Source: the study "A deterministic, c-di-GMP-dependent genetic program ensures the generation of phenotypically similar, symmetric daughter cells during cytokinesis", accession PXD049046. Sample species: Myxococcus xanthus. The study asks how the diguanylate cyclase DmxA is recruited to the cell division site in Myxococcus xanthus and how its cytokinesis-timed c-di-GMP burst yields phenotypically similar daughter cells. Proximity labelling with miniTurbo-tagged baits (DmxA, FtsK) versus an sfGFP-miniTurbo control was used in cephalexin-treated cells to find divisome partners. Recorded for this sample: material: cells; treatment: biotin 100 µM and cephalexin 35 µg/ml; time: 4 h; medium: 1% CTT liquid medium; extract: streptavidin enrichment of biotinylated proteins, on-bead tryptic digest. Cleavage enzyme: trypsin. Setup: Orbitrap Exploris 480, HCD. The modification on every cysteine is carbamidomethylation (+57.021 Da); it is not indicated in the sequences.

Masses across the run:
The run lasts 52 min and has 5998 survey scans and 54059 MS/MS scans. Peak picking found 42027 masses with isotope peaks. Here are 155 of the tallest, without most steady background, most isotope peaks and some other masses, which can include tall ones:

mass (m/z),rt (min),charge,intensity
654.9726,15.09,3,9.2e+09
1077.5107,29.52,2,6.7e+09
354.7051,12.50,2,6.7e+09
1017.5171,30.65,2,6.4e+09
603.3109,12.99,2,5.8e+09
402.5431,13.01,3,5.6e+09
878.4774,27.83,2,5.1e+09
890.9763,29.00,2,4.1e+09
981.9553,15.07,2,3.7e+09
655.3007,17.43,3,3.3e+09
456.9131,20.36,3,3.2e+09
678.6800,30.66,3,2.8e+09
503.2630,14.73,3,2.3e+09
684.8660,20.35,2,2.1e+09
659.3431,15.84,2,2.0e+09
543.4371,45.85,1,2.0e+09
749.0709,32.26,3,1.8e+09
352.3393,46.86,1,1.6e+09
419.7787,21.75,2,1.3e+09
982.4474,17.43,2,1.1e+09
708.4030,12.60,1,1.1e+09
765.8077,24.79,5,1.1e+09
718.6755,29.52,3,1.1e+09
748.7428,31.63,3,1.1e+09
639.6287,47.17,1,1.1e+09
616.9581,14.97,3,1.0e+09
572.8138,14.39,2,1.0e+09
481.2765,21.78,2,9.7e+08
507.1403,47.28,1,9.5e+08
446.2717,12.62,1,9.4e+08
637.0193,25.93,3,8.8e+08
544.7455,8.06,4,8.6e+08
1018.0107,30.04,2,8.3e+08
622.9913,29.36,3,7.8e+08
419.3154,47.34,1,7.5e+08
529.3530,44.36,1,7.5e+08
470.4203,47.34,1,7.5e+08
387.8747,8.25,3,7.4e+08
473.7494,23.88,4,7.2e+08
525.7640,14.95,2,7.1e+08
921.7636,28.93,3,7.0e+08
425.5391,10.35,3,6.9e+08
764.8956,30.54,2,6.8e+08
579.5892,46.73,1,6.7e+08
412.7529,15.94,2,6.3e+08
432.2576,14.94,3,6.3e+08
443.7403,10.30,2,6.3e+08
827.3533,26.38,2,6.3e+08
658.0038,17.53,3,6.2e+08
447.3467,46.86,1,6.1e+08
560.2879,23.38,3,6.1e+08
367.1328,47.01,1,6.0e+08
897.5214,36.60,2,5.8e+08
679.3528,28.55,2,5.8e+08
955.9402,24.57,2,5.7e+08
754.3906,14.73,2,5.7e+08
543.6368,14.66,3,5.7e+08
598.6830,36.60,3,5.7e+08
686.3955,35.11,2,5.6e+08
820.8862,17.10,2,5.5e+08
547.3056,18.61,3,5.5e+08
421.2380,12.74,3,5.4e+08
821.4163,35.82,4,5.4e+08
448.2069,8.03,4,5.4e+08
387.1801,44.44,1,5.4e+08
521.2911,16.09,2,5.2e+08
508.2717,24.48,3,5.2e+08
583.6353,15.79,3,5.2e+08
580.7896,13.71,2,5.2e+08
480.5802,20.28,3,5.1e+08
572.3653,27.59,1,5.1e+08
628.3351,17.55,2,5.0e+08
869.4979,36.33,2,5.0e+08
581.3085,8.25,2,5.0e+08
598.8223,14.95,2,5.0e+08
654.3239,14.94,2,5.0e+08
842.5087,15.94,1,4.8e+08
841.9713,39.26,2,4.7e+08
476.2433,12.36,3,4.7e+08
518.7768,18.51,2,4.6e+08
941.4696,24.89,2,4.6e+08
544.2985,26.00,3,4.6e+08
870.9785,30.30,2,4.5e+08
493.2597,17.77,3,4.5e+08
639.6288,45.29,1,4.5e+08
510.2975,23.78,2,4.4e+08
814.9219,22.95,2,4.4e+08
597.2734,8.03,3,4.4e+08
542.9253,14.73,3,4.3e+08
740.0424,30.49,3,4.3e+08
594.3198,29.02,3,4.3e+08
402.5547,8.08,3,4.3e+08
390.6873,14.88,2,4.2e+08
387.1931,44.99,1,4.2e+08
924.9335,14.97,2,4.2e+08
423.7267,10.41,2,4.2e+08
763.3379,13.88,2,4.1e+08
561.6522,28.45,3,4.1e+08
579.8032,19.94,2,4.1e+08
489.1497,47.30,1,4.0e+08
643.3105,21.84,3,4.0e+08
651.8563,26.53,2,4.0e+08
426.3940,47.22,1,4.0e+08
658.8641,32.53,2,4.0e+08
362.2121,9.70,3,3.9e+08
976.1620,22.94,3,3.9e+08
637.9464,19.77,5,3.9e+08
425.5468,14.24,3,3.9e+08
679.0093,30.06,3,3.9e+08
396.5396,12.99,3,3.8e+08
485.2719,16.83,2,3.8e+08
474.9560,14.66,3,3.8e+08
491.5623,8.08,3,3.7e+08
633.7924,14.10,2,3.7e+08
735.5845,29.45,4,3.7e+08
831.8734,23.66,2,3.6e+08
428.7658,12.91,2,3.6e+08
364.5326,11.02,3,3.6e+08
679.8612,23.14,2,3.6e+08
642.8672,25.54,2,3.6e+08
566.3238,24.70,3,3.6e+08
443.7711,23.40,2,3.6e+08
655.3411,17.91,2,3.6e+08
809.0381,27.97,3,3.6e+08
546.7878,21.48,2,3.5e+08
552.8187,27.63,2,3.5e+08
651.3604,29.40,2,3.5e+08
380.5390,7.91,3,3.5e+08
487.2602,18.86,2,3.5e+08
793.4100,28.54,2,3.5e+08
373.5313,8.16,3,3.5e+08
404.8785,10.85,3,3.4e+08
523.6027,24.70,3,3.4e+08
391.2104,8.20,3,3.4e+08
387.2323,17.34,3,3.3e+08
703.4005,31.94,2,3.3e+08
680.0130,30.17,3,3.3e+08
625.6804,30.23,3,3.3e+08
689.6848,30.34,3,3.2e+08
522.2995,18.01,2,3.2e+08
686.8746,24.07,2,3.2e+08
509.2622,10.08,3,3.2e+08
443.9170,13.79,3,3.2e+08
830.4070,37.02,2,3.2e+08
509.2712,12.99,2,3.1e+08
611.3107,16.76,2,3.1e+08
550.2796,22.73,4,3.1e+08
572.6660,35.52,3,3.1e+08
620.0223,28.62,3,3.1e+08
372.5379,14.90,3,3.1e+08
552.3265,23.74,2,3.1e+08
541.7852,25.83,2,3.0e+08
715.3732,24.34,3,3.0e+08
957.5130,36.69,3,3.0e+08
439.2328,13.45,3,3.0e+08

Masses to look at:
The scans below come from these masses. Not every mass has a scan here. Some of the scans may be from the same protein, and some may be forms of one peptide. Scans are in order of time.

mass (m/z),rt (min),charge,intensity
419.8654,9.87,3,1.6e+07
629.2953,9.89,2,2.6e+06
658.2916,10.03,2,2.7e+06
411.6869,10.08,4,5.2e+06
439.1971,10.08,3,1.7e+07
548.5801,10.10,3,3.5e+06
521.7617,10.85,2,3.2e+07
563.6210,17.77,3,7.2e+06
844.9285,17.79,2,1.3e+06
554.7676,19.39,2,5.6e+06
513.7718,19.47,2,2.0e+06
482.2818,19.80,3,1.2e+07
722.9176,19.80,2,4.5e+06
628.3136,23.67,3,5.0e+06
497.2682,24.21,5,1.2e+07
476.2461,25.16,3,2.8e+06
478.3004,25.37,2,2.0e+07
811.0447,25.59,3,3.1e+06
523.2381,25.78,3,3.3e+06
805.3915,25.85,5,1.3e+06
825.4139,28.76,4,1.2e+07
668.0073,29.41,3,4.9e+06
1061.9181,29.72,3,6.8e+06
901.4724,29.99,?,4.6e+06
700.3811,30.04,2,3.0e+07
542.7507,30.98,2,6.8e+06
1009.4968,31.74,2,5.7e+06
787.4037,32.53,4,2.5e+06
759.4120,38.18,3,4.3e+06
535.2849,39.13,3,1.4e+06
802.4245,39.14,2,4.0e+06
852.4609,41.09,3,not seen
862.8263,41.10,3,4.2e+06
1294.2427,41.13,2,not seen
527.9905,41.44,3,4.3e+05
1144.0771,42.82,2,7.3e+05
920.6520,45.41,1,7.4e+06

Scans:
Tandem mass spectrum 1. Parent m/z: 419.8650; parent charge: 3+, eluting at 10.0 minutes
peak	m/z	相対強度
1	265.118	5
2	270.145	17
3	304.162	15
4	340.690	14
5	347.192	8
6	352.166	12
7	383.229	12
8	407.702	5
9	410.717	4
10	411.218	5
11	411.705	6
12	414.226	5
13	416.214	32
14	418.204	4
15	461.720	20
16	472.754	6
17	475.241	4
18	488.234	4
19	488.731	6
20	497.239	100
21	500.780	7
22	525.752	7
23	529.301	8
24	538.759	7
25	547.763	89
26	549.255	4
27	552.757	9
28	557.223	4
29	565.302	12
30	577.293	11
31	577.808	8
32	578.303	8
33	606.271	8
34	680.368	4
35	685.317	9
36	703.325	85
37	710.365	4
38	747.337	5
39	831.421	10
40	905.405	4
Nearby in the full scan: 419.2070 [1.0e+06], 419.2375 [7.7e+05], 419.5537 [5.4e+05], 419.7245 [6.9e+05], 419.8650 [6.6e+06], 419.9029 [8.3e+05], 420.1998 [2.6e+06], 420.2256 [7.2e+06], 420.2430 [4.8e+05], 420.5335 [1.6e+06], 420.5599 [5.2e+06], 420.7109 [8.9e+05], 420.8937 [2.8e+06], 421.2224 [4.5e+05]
Rank 1: YTASACRICR (0.90)
Fragment annotation:
y6^2 418.204
y7^2 461.720
y8^2 497.239
y9^2 547.763
b2 265.118
y5-NH3 747.337
y7-NH3 905.405
y8-H2O^2 488.234
y8-NH3^2 488.731
y9-H2O^2 538.759
Probably mixed in: SNIIKPGSDAEK (3+), giving y3 347.192, y5 549.255, y6 606.271, y7 703.325, y8 831.421

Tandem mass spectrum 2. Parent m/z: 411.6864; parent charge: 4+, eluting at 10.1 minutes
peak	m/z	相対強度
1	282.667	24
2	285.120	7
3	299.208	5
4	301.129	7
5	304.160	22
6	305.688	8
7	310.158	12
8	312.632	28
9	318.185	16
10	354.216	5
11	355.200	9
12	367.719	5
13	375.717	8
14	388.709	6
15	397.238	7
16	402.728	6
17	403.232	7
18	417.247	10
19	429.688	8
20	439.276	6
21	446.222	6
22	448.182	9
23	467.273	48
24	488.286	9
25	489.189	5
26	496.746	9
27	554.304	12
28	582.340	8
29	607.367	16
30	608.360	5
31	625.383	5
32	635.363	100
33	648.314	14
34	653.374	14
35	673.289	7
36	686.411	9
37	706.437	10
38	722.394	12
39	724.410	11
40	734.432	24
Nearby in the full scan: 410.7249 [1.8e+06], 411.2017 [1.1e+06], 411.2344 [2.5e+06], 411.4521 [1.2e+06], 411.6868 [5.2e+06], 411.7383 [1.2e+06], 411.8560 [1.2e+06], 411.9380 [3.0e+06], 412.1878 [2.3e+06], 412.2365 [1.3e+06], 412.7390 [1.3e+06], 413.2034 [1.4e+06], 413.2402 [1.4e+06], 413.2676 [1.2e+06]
Rank 1: GDRCYTDKCAIER (0.90)
Fragment annotation:
y2 304.160
y3 417.247
y4 488.286
y5 648.314
y6^2 388.709
y7^2 446.222
y8^2 496.746
b4 489.189

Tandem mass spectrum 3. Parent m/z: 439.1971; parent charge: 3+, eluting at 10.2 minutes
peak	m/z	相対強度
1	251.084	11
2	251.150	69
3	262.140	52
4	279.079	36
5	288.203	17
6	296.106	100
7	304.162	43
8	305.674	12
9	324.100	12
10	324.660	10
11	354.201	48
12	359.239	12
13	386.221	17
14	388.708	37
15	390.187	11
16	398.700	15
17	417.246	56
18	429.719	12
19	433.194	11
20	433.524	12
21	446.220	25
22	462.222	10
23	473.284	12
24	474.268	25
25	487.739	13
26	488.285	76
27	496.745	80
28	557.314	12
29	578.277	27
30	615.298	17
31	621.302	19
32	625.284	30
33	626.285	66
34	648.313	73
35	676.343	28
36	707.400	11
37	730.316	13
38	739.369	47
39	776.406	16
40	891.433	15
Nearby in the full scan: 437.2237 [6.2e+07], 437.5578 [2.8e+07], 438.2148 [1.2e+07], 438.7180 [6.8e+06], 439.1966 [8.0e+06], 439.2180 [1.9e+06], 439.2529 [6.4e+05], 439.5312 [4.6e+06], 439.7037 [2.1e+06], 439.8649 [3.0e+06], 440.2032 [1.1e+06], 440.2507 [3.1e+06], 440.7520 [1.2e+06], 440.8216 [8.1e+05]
Against scan 2, the neutral mass is about 328.15 Da lighter. Recurring here: that scan's y2, y3, y4, y5, y6^2, y7^2 and y8^2.
Rank 1: CYTDKCAIER (0.99)
Fragment annotation:
y2 304.162
y3 417.246
y4 488.285
y5 648.313
y5^2 324.660
y6 776.406
y6^2 388.708
y7 891.433
y7^2 446.220
y8^2 496.745
y9^2 578.277
b2 324.100
y8-H2O^2 487.739
a2 296.106
prec-H2O^3 433.194
prec-NH3^3 433.524

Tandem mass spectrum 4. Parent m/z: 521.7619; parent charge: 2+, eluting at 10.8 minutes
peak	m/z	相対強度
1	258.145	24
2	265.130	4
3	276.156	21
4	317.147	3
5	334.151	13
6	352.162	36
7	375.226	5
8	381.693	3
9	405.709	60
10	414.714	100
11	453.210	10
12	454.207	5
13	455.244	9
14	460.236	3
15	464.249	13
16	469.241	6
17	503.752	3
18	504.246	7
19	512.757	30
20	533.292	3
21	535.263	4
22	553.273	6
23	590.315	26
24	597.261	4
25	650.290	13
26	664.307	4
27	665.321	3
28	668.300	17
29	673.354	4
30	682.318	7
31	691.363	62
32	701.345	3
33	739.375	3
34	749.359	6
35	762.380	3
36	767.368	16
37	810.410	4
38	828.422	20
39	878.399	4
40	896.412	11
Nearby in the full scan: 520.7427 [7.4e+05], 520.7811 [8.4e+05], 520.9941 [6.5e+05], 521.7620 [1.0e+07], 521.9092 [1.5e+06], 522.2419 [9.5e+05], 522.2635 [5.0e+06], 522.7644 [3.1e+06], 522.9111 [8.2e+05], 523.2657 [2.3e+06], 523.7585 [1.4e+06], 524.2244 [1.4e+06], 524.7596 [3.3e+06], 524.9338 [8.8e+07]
Rank 1: unknown

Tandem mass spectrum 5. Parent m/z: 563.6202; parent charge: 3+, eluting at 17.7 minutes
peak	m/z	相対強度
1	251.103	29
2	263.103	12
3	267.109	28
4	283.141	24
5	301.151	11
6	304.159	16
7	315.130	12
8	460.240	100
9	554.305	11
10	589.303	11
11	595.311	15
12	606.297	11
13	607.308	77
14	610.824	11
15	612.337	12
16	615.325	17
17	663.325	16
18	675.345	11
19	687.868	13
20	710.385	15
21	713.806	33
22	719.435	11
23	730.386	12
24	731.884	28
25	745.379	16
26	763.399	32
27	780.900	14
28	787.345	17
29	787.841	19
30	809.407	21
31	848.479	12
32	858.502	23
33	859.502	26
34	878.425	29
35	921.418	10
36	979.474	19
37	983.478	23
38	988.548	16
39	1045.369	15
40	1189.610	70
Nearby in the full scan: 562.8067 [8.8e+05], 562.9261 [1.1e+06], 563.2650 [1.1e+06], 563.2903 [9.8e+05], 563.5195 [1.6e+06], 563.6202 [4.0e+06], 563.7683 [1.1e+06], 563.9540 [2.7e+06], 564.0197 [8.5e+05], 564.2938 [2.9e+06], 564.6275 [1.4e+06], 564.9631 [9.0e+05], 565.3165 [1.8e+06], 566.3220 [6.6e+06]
Rank 1: AGADGKPITDGVFPESK (0.99)
Fragment annotation:
y4 460.240
y5 607.308
y5^2 304.159
y7 763.399
y8 878.425
y9 979.474
y11 1189.610
y11^2 595.311
y13^2 687.868
y14^2 745.379
y15^2 780.900
y16^2 809.407
b4 315.130
b8 710.385
b11 983.478
y5-H2O 589.303
int DGK 301.151

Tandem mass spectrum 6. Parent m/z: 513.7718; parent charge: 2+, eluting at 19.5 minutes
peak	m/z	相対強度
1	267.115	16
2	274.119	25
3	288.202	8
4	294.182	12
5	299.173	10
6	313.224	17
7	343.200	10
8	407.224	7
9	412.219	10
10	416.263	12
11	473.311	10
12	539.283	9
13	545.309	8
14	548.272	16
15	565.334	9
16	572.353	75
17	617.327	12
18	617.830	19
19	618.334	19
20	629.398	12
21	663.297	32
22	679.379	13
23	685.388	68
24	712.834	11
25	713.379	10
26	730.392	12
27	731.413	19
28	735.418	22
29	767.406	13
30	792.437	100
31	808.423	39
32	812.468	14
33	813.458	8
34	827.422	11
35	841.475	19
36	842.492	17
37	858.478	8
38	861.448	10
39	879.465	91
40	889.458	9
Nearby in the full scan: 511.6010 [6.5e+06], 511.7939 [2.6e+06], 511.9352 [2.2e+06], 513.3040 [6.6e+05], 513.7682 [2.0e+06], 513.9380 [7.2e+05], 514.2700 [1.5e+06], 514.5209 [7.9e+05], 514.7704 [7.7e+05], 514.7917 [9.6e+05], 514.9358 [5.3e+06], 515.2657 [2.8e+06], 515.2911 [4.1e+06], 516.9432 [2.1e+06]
Rank 1: FSGYGVQLR (0.99)
Fragment annotation:
y2 288.202
y3 416.263
y5 572.353
y6 735.418
y7 792.437
y8 879.465
y8-H2O 861.448
b3-H2O 274.119

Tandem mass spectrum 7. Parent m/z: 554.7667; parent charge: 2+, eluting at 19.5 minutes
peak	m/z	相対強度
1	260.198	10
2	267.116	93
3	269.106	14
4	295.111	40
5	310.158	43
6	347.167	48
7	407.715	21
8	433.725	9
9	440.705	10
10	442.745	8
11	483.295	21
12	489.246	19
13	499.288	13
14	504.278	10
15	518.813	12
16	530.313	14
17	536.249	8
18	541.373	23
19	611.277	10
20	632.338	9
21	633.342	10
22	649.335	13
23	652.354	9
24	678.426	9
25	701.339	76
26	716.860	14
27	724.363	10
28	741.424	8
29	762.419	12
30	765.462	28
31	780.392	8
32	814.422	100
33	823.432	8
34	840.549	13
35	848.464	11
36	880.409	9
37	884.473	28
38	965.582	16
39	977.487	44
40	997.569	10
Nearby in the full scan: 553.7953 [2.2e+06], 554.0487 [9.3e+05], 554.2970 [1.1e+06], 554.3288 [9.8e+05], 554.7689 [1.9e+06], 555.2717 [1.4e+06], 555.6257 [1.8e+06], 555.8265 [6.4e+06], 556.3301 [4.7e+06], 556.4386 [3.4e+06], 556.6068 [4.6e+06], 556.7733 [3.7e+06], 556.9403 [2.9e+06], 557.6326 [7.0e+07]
Rank 1: MYLK[Biotin]GDR (0.90)
Fragment annotation:
y3 347.167
y4 701.339
y5 814.422
y5^2 407.715
y6 977.487
y6^2 489.246
b2 295.111
a2 267.116

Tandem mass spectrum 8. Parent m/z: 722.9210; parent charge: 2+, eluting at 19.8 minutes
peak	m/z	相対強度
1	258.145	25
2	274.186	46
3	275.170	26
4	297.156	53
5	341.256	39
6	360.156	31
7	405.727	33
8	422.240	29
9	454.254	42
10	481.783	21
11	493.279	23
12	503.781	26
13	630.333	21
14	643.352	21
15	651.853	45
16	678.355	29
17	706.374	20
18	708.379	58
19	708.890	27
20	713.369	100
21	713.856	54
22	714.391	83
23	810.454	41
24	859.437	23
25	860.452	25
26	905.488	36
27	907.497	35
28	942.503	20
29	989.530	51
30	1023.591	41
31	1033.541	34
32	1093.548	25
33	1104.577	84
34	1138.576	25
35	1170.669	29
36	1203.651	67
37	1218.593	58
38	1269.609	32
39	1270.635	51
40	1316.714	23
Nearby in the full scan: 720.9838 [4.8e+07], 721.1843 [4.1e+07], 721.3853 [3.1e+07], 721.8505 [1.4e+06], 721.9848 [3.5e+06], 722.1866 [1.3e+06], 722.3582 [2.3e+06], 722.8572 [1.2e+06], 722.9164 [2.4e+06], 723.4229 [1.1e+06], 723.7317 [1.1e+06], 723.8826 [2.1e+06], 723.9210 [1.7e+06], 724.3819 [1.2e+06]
Rank 1: KLVAQNLNAAFQK (0.90)
Fragment annotation:
y2 275.170
y3 422.240
y4 493.279
y6 678.355
y8 905.488
y9 1033.541
y10 1104.577
y11 1203.651
y12 1316.714
b3 341.256
b10 1023.591
b11 1170.669
y2-NH3 258.145
b10-NH3^2 503.781
prec-NH3^2 714.391

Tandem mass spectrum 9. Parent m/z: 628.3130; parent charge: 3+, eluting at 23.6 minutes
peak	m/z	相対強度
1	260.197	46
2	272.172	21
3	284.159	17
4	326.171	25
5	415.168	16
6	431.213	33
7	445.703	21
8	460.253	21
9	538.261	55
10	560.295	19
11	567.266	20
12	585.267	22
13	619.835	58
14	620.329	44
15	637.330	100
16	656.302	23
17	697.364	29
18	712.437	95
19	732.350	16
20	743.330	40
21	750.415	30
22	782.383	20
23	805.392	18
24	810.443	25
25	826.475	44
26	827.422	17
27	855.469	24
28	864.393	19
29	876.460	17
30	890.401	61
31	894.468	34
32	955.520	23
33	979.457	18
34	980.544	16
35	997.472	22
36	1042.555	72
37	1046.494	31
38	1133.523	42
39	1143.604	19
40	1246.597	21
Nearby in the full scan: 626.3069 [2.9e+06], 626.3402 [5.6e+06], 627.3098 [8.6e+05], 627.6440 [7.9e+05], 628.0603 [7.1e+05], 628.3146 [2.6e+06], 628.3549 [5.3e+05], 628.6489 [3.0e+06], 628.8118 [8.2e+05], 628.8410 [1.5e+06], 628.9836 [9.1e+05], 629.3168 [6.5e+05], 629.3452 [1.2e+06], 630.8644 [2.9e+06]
Rank 1: HGETIVLSGVFSHDEQK (0.99)
Fragment annotation:
y5 656.302
y6 743.330
y7 890.401
y7^2 445.703
y9 1046.494
y10 1133.523
y10^2 567.266
y11 1246.597
b5 538.261
b6 637.330
b7 750.415
b9 894.468
b9-H2O 876.460

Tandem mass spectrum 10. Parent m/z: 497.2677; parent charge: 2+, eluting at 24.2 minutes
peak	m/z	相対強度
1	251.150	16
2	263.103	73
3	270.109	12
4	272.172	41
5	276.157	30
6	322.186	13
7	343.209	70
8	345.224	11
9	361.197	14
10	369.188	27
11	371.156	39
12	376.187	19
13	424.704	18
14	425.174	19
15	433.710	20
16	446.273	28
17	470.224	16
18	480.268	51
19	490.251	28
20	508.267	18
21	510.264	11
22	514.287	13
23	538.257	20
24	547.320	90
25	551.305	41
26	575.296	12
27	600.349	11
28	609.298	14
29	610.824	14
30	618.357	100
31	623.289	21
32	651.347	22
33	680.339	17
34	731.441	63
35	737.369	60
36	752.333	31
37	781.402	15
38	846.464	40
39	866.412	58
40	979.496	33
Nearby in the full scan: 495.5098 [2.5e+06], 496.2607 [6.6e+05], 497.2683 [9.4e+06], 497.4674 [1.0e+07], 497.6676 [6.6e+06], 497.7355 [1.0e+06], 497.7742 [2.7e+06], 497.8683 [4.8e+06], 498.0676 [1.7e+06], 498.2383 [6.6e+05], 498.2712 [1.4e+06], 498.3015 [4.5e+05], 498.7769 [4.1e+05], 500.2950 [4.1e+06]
Rank 1: FDLATTLGR (0.90)
Fragment annotation:
y3 345.224
y4 446.273
y5 547.320
y6 618.357
y7 731.441
y8 846.464
b2 263.103
b3 376.187
y6-H2O 600.349
Probably mixed in: AASEAHLLKPGTDVLLEGEAHAPR (5+), giving y2 272.172, y3 343.209, y4 480.268, y5 551.305, b7 680.339, y7 737.369, y8 866.412, y9 979.496

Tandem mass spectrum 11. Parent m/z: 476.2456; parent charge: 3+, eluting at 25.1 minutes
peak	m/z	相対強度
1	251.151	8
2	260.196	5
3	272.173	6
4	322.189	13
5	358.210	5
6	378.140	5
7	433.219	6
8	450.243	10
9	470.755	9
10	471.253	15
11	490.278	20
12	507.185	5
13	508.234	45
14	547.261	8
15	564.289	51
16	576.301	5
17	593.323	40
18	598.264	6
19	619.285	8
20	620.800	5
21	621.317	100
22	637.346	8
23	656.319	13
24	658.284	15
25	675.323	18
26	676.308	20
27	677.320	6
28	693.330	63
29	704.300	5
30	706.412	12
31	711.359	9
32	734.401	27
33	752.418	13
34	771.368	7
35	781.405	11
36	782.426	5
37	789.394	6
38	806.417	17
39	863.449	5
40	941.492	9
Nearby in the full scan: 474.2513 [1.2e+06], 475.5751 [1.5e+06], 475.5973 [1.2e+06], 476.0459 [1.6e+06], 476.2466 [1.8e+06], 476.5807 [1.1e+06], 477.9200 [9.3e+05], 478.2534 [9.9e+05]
Rank 1: RMYGLLENQFR (0.99)
Fragment annotation:
y2 322.189
y3 450.243
y4 564.289
y5 693.330
y6 806.417
b4 508.234
b5 621.317
b6 734.401
b7 863.449
y3-NH3 433.219
y4-NH3 547.261
y5-H2O 675.323
y5-NH3 676.308
y6-NH3 789.394
a5 593.323
a6 706.412

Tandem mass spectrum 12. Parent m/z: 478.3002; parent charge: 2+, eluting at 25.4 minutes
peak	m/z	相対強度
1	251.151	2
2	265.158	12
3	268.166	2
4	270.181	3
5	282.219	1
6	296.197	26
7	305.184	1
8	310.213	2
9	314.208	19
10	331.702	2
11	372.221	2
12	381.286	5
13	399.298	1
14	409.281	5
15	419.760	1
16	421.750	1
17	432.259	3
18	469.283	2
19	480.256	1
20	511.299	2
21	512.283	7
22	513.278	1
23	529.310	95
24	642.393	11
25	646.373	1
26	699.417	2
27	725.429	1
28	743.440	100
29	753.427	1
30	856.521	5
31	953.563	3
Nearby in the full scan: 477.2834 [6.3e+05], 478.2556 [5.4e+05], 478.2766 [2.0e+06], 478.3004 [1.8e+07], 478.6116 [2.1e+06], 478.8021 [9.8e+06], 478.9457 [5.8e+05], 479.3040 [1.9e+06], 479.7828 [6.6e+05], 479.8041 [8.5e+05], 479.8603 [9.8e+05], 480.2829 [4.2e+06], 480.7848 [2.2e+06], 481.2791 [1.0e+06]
Rank 1: VITIPGLSR (0.99)
Fragment annotation:
y4 432.259
y5 529.310
y5^2 265.158
y6 642.393
y7 743.440
y7^2 372.221
y8 856.521
b3 314.208
y5-H2O 511.299
y5-NH3 512.283
y7-H2O 725.429
y8-H2O^2 419.760
b3-H2O 296.197
b4-H2O 409.281
int IPG 268.166
Probably mixed in: TQIHPLPDLLGTK (3+), giving y3 305.184, b4 480.256, y6 646.373, y9 953.563

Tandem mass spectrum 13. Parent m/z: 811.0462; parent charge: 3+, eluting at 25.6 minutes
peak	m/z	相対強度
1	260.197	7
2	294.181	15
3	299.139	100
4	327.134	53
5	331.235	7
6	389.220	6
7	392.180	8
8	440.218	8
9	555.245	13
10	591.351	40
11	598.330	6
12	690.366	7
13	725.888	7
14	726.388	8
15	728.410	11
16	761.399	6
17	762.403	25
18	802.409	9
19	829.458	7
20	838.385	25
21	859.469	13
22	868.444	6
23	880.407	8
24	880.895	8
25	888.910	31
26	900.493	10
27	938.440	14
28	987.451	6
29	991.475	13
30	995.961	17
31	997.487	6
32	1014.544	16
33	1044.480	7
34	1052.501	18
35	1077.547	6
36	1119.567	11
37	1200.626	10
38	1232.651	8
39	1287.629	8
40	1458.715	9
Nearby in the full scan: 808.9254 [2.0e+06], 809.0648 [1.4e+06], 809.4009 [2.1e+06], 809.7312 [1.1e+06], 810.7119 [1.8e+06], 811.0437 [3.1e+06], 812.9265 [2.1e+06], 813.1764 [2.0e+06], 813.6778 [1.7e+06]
Rank 1: YYLDVTGCGNSWNATHPYALK with an M+1 precursor (0.99)
Fragment annotation:
y2 260.197
y3 331.235
y5 591.351
y6 728.410
y7 829.458
y8 900.493
y9 1014.544
y10 1200.626
y13 1458.715
y15^2 838.385
y16^2 888.910
y17^2 938.440
y18^2 995.961
y19^2 1052.501
b2 327.134
b3 440.218
b4 555.245
y18-NH3^2 987.451
a2 299.139
int YLD 392.180

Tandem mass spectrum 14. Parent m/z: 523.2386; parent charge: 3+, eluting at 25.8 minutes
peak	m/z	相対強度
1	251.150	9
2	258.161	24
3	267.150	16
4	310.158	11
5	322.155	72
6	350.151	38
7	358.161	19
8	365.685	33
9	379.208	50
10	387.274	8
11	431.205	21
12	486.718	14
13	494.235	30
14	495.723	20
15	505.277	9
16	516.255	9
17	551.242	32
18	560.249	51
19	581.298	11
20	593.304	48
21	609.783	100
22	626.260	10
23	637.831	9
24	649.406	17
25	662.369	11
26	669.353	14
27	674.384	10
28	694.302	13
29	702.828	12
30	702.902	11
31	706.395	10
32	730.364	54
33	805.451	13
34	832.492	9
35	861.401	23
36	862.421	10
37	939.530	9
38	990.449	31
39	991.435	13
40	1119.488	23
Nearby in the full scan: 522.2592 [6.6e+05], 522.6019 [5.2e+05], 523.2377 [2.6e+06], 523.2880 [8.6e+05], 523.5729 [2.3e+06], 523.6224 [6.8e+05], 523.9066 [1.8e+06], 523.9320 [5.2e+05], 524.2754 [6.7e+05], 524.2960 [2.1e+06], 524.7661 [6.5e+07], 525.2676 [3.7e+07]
Rank 1: YWVEEMHVDGFR (0.99)
Fragment annotation:
y3 379.208
y4 494.235
y5 593.304
y6 730.364
y6^2 365.685
y7 861.401
y7^2 431.205
y8 990.449
y8^2 495.723
y9 1119.488
y9^2 560.249
y10^2 609.783
y11^2 702.828
b2 350.151
y8-H2O^2 486.718
y9-H2O^2 551.242
y11-NH3^2 694.302
a2 322.155
int VEE 358.161

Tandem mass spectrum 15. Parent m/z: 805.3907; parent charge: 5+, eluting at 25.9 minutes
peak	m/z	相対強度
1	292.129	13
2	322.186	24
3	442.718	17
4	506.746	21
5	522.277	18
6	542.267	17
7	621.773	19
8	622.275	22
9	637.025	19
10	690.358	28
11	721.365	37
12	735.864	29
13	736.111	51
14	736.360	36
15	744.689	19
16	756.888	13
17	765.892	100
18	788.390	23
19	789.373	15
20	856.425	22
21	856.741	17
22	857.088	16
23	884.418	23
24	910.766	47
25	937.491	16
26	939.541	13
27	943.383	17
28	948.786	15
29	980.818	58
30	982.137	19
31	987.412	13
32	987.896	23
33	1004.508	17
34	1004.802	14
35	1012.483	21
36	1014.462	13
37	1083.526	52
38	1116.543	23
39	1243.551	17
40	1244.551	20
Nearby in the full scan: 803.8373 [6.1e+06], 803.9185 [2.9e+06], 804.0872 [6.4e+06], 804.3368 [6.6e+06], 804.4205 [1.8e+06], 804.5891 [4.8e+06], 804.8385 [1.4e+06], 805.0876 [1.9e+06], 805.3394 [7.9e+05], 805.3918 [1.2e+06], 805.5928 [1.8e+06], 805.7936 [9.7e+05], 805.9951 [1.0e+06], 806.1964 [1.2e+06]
Rank 1: AIHGQVDYQAPIYAYTPGTKEDDLAFDTRDDAAAVPK (0.90)
Fragment annotation:
y10^2 522.277
y21^2 1116.543
y21^3 744.689
y24^3 856.425
y25^3 910.766
y27^3 980.818
y28^3 1004.508
b3 322.186
b7 721.365
b8 884.418
b8^2 442.718
b9 1012.483
b9^2 506.746
b10 1083.526
b10^2 542.267
int YQ 292.129

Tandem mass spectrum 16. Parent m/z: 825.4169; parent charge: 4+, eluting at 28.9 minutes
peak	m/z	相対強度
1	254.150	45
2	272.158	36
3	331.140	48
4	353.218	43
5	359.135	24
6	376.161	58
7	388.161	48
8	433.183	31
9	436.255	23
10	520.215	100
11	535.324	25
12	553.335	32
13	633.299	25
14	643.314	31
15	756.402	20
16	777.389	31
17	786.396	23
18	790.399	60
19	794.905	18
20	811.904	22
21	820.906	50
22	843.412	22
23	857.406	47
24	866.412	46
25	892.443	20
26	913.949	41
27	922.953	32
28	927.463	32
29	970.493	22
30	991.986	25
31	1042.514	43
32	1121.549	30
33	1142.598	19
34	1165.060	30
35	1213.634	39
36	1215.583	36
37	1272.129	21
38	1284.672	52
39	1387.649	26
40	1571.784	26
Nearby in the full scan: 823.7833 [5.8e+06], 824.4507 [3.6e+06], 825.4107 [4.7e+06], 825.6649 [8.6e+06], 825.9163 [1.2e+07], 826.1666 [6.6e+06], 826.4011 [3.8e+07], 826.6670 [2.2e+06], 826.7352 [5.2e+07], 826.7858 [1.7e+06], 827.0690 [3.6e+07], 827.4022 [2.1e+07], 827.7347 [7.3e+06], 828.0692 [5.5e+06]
Rank 1: not identified

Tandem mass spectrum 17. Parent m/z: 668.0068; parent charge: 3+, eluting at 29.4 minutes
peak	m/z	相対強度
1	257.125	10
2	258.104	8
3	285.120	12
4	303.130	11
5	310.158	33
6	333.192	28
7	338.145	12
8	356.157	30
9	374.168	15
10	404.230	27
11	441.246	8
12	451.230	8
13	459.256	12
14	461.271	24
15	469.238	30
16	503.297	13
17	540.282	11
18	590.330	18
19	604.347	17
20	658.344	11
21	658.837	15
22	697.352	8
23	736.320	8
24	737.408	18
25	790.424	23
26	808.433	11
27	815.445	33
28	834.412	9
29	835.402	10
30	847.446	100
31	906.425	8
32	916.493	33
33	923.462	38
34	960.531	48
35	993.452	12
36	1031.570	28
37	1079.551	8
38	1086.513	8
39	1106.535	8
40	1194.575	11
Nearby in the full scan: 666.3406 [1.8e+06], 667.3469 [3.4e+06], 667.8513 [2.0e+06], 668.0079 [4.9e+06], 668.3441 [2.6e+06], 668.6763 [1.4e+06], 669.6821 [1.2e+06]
Rank 1: KLNSFFADYTK[Biotin]NISK (0.90)
Fragment annotation:
y4 461.271
y5 815.445
y6 916.493
y7 1079.551
y7^2 540.282
y8 1194.575
b5 590.330
b7 808.433
b8 923.462
b7-H2O 790.424

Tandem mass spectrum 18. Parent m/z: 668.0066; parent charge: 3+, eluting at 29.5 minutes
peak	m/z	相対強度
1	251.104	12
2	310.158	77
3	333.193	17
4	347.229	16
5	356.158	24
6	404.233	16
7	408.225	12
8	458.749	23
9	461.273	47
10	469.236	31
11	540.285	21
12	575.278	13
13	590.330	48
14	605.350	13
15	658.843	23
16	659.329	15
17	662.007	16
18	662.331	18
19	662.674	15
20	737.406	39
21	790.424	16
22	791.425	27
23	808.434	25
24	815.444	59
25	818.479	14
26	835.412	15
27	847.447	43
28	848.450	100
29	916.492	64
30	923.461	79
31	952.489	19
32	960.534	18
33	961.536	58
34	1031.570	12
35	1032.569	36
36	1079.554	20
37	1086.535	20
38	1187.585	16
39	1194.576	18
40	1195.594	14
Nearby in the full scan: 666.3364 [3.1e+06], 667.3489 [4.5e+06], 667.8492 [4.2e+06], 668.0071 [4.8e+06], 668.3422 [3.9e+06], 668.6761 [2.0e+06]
The same precursor as scan 17 and at about the same time. The peaks in common include scan 17's b7, b8, y4, y5, y6, y7, y7^2 and y8.
Rank 1: KLNSFFADYTK[Biotin]NISK (0.90)
Fragment annotation:
y3 347.229
y4 461.273
y5 815.444
y5^2 408.225
y6 916.492
y6^2 458.749
y7 1079.554
y7^2 540.285
y8 1194.576
b5 590.330
b7 808.434
b8 923.461
b9 1086.535
b7-H2O 790.424
prec-H2O^3 662.007
prec-NH3^3 662.331

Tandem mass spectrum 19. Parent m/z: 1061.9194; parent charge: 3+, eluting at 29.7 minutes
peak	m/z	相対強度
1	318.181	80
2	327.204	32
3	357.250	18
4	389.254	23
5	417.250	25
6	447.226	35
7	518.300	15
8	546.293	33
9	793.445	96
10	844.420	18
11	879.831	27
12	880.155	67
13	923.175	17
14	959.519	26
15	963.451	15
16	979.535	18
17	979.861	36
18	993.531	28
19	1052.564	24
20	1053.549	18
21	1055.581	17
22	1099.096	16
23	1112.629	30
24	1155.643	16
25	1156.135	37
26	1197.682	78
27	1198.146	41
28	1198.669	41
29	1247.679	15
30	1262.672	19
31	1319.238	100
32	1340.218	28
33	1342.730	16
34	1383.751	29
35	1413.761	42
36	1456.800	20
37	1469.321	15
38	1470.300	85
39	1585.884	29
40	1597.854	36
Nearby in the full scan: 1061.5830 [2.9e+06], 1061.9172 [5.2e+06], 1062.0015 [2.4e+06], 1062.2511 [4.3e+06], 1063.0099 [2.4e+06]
Rank 1: none found

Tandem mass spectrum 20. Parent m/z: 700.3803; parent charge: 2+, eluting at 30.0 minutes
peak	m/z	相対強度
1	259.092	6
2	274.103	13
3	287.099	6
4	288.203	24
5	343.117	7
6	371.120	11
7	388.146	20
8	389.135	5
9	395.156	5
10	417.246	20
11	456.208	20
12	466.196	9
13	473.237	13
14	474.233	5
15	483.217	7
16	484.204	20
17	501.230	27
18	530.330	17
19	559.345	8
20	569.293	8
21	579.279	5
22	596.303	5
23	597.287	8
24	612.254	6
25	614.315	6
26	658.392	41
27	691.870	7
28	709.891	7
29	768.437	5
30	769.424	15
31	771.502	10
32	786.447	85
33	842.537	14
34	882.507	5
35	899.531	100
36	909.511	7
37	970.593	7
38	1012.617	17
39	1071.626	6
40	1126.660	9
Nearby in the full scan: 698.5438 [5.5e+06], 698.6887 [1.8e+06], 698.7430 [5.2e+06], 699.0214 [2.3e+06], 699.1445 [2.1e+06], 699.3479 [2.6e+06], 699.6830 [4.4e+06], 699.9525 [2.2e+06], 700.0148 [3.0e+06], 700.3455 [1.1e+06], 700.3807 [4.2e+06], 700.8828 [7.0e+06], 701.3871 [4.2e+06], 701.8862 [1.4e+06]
Rank 1: TGDNLLQQLELR (0.99)
Fragment annotation:
y2 288.203
y3 417.246
y4 530.330
y5 658.392
y6 786.447
y7 899.531
y8 1012.617
y9 1126.660
b3 274.103
b4 388.146
b5 501.230
b6 614.315
y6-H2O 768.437
y6-NH3 769.424
y7-NH3 882.507
b4-NH3 371.120
b5-H2O 483.217
b5-NH3 484.204
b6-H2O 596.303
b6-NH3 597.287
a5 473.237
prec-NH3^2 691.870
int GDN 287.099

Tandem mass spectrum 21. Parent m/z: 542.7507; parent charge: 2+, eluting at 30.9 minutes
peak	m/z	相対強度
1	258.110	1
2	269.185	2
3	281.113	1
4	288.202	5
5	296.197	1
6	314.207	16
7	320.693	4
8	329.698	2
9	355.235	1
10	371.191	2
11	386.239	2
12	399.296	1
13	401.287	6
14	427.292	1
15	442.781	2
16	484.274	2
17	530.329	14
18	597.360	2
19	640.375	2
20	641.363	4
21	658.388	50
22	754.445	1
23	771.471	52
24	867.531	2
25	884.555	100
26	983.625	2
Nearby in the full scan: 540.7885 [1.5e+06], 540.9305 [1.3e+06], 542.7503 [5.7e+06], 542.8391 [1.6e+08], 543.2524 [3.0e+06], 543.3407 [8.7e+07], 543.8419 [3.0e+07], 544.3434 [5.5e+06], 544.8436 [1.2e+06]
Rank 1: SEVNFNIFD (0.60)
Fragment annotation:
y2 281.113
Probably mixed in: TVLLQELIR (2+), giving y2 288.202, b3 314.207, y3 401.287, b4 427.292, y4 530.329, y5 658.388, y6 771.471, y7 884.555, y8 983.625

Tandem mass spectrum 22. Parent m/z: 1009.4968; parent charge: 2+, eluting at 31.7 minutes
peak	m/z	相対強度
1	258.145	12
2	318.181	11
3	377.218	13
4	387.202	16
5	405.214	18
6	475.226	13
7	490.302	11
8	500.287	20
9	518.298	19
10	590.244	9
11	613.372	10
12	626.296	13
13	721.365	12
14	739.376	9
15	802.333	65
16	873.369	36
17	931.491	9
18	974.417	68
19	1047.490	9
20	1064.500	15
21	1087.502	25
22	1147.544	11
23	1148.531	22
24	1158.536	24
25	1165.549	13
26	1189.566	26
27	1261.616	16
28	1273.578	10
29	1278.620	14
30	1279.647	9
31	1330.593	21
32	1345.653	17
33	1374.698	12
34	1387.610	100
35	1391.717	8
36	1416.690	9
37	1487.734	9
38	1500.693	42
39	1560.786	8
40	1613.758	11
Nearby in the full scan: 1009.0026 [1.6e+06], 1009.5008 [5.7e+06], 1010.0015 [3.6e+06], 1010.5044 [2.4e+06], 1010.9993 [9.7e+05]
Rank 1: SLGFLLGGDAITAPDDEGNR (0.99)
Fragment annotation:
y4 475.226
y7 802.333
y8 873.369
y9 974.417
y10 1087.502
y11 1158.536
y13 1330.593
y14 1387.610
y15 1500.693
b3 258.145
b4 405.214
b5 518.298
b10 931.491
b4-H2O 387.202
b5-H2O 500.287
b6-H2O 613.372
a4 377.218
a5 490.302
int LGF 318.181
Probably mixed in: ITDSLAAGVGFYTPFGASSR (2+), giving y7 721.365, y11 1189.566, y13 1345.653, y14 1416.690, y15 1487.734

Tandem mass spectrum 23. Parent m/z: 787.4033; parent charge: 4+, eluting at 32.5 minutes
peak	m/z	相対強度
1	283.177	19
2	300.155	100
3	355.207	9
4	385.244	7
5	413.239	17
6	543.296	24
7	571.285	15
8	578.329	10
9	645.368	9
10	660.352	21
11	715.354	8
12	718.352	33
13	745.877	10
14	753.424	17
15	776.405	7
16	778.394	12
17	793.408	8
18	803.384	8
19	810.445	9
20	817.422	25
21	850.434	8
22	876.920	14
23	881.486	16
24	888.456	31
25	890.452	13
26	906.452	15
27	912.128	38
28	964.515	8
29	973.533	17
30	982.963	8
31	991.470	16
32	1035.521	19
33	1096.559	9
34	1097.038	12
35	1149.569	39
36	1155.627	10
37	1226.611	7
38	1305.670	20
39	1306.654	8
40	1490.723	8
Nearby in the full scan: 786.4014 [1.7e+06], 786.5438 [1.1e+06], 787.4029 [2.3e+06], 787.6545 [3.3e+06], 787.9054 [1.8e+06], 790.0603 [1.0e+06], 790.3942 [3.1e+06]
Rank 1: AEVLPGKPYPLGATFDGQGVNFAVFSEHAK (0.99)
Fragment annotation:
y3 355.207
y5 571.285
y6 718.352
y7 817.422
y8 888.456
y9 1035.521
y10 1149.569
y12 1305.670
y14 1490.723
y14^2 745.877
y15^2 803.384
y16^2 876.920
y19^2 991.470
y21^2 1096.559
y23^2 1226.611
y26^3 912.128
b3 300.155
b4 413.239
y19-NH3^2 982.963
a4 385.244
int PGK 283.177
int PGKPY 543.296

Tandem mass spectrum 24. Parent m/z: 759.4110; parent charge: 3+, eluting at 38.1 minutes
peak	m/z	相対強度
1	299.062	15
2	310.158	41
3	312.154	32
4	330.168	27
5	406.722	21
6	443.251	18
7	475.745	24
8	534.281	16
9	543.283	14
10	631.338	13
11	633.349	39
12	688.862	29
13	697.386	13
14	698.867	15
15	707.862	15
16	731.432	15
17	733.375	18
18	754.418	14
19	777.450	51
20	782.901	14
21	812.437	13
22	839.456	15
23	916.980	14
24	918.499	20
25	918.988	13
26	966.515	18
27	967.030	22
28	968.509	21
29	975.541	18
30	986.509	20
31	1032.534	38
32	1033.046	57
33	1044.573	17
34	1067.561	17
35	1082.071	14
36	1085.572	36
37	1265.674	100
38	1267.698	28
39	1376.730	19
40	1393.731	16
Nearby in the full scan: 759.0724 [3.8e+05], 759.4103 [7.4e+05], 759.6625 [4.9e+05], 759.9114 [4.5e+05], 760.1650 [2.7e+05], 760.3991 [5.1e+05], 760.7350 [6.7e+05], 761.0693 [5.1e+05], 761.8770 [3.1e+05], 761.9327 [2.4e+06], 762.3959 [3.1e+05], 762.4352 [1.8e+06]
Rank 1: IVGDTILVLMNAHHEPITFR (0.90)
Fragment annotation:
y12^2 733.375
y13^2 782.901
y14^2 839.456
y18^2 1032.534
y19^2 1082.071
b17-H2O^2 918.499
b17-NH3^2 918.988

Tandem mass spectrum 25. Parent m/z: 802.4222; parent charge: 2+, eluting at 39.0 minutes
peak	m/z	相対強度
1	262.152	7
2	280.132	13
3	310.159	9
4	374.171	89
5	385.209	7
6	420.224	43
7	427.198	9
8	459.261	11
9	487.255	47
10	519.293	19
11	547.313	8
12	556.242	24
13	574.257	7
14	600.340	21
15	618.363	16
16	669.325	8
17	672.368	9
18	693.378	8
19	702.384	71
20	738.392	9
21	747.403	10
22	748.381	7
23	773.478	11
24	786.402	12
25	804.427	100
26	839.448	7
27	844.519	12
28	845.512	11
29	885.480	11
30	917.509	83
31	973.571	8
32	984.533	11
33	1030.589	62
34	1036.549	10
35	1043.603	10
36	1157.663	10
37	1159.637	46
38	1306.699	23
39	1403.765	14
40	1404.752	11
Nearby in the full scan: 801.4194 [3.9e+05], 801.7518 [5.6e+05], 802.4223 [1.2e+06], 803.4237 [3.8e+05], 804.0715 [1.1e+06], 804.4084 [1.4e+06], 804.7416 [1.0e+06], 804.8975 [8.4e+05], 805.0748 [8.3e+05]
Rank 1: EAPFELLGEVVWSK (0.99)
Fragment annotation:
y3 420.224
y4 519.293
y5 618.363
y6 747.403
y7 804.427
y8 917.509
y8^2 459.261
y9 1030.589
y10 1159.637
y11 1306.699
y12 1403.765
y12^2 702.384
b5 574.257
y12-H2O^2 693.378
b3-H2O 280.132
b4-H2O 427.198
b5-H2O 556.242
b6-H2O 669.325
int PFE 374.171
int GEVV 385.209
int PFEL 487.255
int PFELL 600.340

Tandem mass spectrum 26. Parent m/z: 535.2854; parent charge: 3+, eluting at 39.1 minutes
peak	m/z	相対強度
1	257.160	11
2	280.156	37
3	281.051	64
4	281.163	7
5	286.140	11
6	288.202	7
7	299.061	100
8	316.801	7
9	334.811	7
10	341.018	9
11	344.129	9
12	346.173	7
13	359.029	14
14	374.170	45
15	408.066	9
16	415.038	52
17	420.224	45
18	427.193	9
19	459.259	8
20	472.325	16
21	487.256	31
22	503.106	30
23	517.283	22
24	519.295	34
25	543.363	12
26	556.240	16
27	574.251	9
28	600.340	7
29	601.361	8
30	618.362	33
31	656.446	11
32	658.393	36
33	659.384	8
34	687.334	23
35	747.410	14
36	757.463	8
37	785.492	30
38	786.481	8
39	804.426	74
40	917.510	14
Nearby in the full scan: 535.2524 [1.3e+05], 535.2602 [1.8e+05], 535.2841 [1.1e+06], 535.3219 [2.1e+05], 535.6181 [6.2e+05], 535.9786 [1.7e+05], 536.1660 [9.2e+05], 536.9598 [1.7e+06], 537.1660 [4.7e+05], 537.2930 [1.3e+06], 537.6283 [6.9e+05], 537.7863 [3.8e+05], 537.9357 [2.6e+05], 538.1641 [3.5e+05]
The same neutral mass as scan 25, in a different charge state and at about the same time. The peaks in common include scan 25's b5, y3, y4, y5, y6, y7, y8 and y8^2.
Rank 1: EAPFELLGEVVWSK (0.99)
Fragment annotation:
y3 420.224
y4 519.295
y5 618.362
y6 747.410
y7 804.426
y8 917.510
y8^2 459.259
b5 574.251
b6 687.334
b5-H2O 556.240
int GEV 286.140
int PFE 374.170
int PFEL 487.256
int PFELL 600.340

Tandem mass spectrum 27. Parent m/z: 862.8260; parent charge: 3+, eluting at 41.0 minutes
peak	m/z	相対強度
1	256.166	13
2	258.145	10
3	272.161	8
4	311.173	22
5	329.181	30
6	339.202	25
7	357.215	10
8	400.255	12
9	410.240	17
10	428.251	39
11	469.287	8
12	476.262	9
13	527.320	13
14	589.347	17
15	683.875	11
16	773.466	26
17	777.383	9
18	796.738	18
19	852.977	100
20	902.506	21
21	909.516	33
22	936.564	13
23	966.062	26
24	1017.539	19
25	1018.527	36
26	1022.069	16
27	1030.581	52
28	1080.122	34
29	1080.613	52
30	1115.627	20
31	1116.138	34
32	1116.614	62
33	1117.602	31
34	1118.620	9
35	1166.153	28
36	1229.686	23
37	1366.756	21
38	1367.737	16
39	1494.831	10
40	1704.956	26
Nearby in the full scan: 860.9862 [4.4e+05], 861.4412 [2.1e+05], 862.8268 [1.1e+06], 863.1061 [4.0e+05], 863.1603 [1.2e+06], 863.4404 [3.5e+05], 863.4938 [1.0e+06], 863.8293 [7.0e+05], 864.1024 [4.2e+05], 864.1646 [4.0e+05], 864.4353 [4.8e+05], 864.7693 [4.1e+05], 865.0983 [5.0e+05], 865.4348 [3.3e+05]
Rank 1: VGVTAVELLPIQHIVDEPFLIQR (0.99)
Fragment annotation:
y6 773.466
y7 902.506
y8 1017.539
y9 1116.614
y10 1229.686
y11 1366.756
y11^2 683.875
y12 1494.831
y14 1704.956
y14^2 852.977
y15^2 909.516
y16^2 966.062
y17^2 1030.581
y18^2 1080.122
y19^2 1115.627
y20^2 1166.153
b3 256.166
b4 357.215
b5 428.251
b6 527.320
y17-NH3^2 1022.069
b4-H2O 339.202
b5-H2O 410.240
a5 400.255
int GVT 258.145
int VTA 272.161
int GVTA 329.181
int PIQH 476.262
int PIQHI 589.347
y19^2 M+1 1116.138

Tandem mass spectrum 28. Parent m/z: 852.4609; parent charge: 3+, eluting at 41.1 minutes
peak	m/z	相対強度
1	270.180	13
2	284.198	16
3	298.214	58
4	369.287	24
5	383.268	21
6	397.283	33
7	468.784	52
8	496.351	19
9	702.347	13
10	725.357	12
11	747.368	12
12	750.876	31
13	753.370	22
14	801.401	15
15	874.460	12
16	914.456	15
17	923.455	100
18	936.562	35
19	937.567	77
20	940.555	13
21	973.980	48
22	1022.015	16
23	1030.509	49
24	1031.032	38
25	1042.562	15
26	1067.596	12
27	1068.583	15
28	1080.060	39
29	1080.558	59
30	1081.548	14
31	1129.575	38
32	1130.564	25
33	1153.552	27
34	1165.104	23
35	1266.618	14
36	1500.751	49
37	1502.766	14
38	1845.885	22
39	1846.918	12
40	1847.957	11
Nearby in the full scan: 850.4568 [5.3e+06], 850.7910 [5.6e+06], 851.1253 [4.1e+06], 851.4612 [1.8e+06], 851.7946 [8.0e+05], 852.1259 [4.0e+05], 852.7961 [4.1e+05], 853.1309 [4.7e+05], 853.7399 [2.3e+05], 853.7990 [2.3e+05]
Rank 1: LLAVVLTPFTPHIADEIAEAYGSK (0.99)
Fragment annotation:
y7 725.357
y11 1153.552
y12 1266.618
y13^2 702.347
y14 1500.751
y14^2 750.876
y15^2 801.401
y17 1845.885
y17^2 923.455
y18^2 973.980
y19^2 1030.509
y20^2 1080.060
y21^2 1129.575
y22^2 1165.104
b3 298.214
b4 397.283
b5 496.351
y17-H2O^2 914.456
y19-NH3^2 1022.015
b20-H2O^2 1042.562
a4 369.287
int AVV 270.180
int LAV 284.198
int LAVV 383.268
y20^2 M+1 1080.558

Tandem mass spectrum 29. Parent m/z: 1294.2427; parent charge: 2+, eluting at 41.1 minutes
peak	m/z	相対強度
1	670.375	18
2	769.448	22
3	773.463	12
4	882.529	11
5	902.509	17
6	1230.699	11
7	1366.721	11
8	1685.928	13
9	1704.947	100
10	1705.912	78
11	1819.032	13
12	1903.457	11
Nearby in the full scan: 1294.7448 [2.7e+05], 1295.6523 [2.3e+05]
Rank 1: VGVTAVELLPIQHIVDEPFLIQR with an M+1 precursor (0.55)
Fragment annotation:
y6 773.463
y7 902.509
y14 1704.947
b8 769.448
b9 882.529

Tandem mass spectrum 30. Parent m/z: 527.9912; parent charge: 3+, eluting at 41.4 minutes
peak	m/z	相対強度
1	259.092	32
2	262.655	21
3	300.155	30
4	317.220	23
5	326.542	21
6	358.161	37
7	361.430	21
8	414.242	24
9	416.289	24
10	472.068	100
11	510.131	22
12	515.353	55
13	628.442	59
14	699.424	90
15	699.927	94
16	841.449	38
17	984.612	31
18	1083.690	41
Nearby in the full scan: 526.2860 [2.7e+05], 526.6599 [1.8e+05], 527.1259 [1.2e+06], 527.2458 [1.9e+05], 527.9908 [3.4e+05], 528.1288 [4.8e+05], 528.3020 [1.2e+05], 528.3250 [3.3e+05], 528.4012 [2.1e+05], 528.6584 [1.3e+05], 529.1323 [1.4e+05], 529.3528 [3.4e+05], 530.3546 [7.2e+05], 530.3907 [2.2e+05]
Rank 1: AIGEKVENLLVVGIK (0.99)
Fragment annotation:
y3 317.220
y4 416.289
y5 515.353
y6 628.442
y9 984.612
y10 1083.690
y13^2 699.424
b8 841.449
int IGE 300.155
y13^2 M+1 699.927

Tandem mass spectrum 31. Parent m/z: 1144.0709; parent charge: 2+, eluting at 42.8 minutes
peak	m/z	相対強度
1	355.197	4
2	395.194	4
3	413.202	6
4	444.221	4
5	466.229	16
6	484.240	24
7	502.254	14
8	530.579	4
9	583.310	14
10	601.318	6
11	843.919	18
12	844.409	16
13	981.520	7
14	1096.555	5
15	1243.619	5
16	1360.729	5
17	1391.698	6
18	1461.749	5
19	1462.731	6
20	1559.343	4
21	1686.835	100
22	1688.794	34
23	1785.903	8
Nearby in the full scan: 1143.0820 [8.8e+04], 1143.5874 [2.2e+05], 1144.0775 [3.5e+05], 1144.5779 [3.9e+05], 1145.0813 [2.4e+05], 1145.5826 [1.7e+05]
Rank 1: ETVTAVPGAAFFDSALSFGMIR (0.60)
Fragment annotation:
y9 981.520
y10 1096.555
y11 1243.619
y16 1686.835
y16^2 843.919
y17 1785.903
b5 502.254
b6 601.318
b4-H2O 413.202
b5-H2O 484.240
b6-H2O 583.310

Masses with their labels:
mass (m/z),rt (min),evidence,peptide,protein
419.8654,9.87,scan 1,YTASACRICR,rpsD1
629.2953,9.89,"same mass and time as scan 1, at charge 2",YTASACRICR,rpsD1
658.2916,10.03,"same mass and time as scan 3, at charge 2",CYTDKCAIER,rpsD1
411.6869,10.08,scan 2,GDRCYTDKCAIER,rpsD1
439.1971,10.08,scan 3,CYTDKCAIER,rpsD1
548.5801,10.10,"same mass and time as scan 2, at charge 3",GDRCYTDKCAIER,rpsD1
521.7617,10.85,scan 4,unassigned,-
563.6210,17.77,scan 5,AGADGKPITDGVFPESK,DGPF domain protein (Q1D1B5)
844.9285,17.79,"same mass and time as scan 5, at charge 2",AGADGKPITDGVFPESK,DGPF domain protein (Q1D1B5)
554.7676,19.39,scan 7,MYLK[Biotin]GDR,rpsD1
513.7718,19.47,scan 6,FSGYGVQLR,rpsD1
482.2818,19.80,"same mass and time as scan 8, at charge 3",KLVAQNLNAAFQK,BON domain-containing protein (A0A4Y6C910)
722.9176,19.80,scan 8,KLVAQNLNAAFQK,BON domain-containing protein (A0A4Y6C910)
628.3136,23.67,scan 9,HGETIVLSGVFSHDEQK,BON domain-containing protein (A0A4Y6C910)
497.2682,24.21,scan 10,FDLATTLGR,glgX
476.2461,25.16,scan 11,RMYGLLENQFR,rpsD1
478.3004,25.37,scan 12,VITIPGLSR,BON domain-containing protein (A0A4Y6C910)
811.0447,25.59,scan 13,YYLDVTGCGNSWNATHPYALK with an M+1 precursor,glgX
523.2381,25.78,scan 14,YWVEEMHVDGFR,glgX
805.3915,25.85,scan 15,AIHGQVDYQAPIYAYTPGTKEDDLAFDTRDDAAAVPK,glgX
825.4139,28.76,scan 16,unassigned,-
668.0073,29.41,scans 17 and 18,KLNSFFADYTK[Biotin]NISK,Pilus assembly protein PilZ (A0A4Y6CYM1)
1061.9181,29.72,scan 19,unassigned,-
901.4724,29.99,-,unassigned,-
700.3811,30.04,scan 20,TGDNLLQQLELR,rpsD1
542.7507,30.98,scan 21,SEVNFNIFD (uncertain),"BON domain-containing protein (A0A4Y6C910), if the peptide is right"
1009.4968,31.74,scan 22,SLGFLLGGDAITAPDDEGNR,glgX
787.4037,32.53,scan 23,AEVLPGKPYPLGATFDGQGVNFAVFSEHAK,glgX
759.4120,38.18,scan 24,IVGDTILVLMNAHHEPITFR,glgX
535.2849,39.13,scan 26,EAPFELLGEVVWSK,Pilus assembly protein PilZ (A0A4Y6CYM1)
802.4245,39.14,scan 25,EAPFELLGEVVWSK,Pilus assembly protein PilZ (A0A4Y6CYM1)
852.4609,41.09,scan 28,LLAVVLTPFTPHIADEIAEAYGSK,leuS
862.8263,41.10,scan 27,VGVTAVELLPIQHIVDEPFLIQR,glgX
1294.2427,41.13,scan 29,VGVTAVELLPIQHIVDEPFLIQR with an M+1 precursor (uncertain),"glgX, if the peptide is right"
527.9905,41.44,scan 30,AIGEKVENLLVVGIK,BON domain-containing protein (A0A4Y6C910)
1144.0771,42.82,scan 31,ETVTAVPGAAFFDSALSFGMIR (uncertain),"CoA transferase subunit B (A0A4Y6DHG2), if the peptide is right"
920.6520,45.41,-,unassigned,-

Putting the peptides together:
- Scans 1, 2, 3, 6, 7, 11 and 20: 7 peptides of Small ribosomal subunit protein uS4A (rpsD1, Q1D749). These scans cover residues 4-13, 19-35, 50-58, 65-75 and 88-99 of its 208 residues.
- Scans 8, 9, 12 and 30: 4 peptides of BON domain-containing protein (HNV28_29330, A0A4Y6C910). These scans cover residues 40-48, 163-175, 211-225 and 396-412 of its 482 residues. Scan 21 may belong here too.
- Scans 10, 13, 14, 15, 22, 23, 24 and 27: 8 peptides of Glycogen debranching enzyme GlgX (glgX, Q1DC37). These scans cover residues 4-33, 104-140, 204-226, 312-332, 340-360 and 625-664 of its 713 residues. Scan 29 may belong here too.
- Scans 17, 18, 25 and 26: 2 peptides of Pilus assembly protein PilZ (BHS09_12120, A0A4Y6CYM1). These scans cover residues 26-40 and 67-80 of its 132 residues.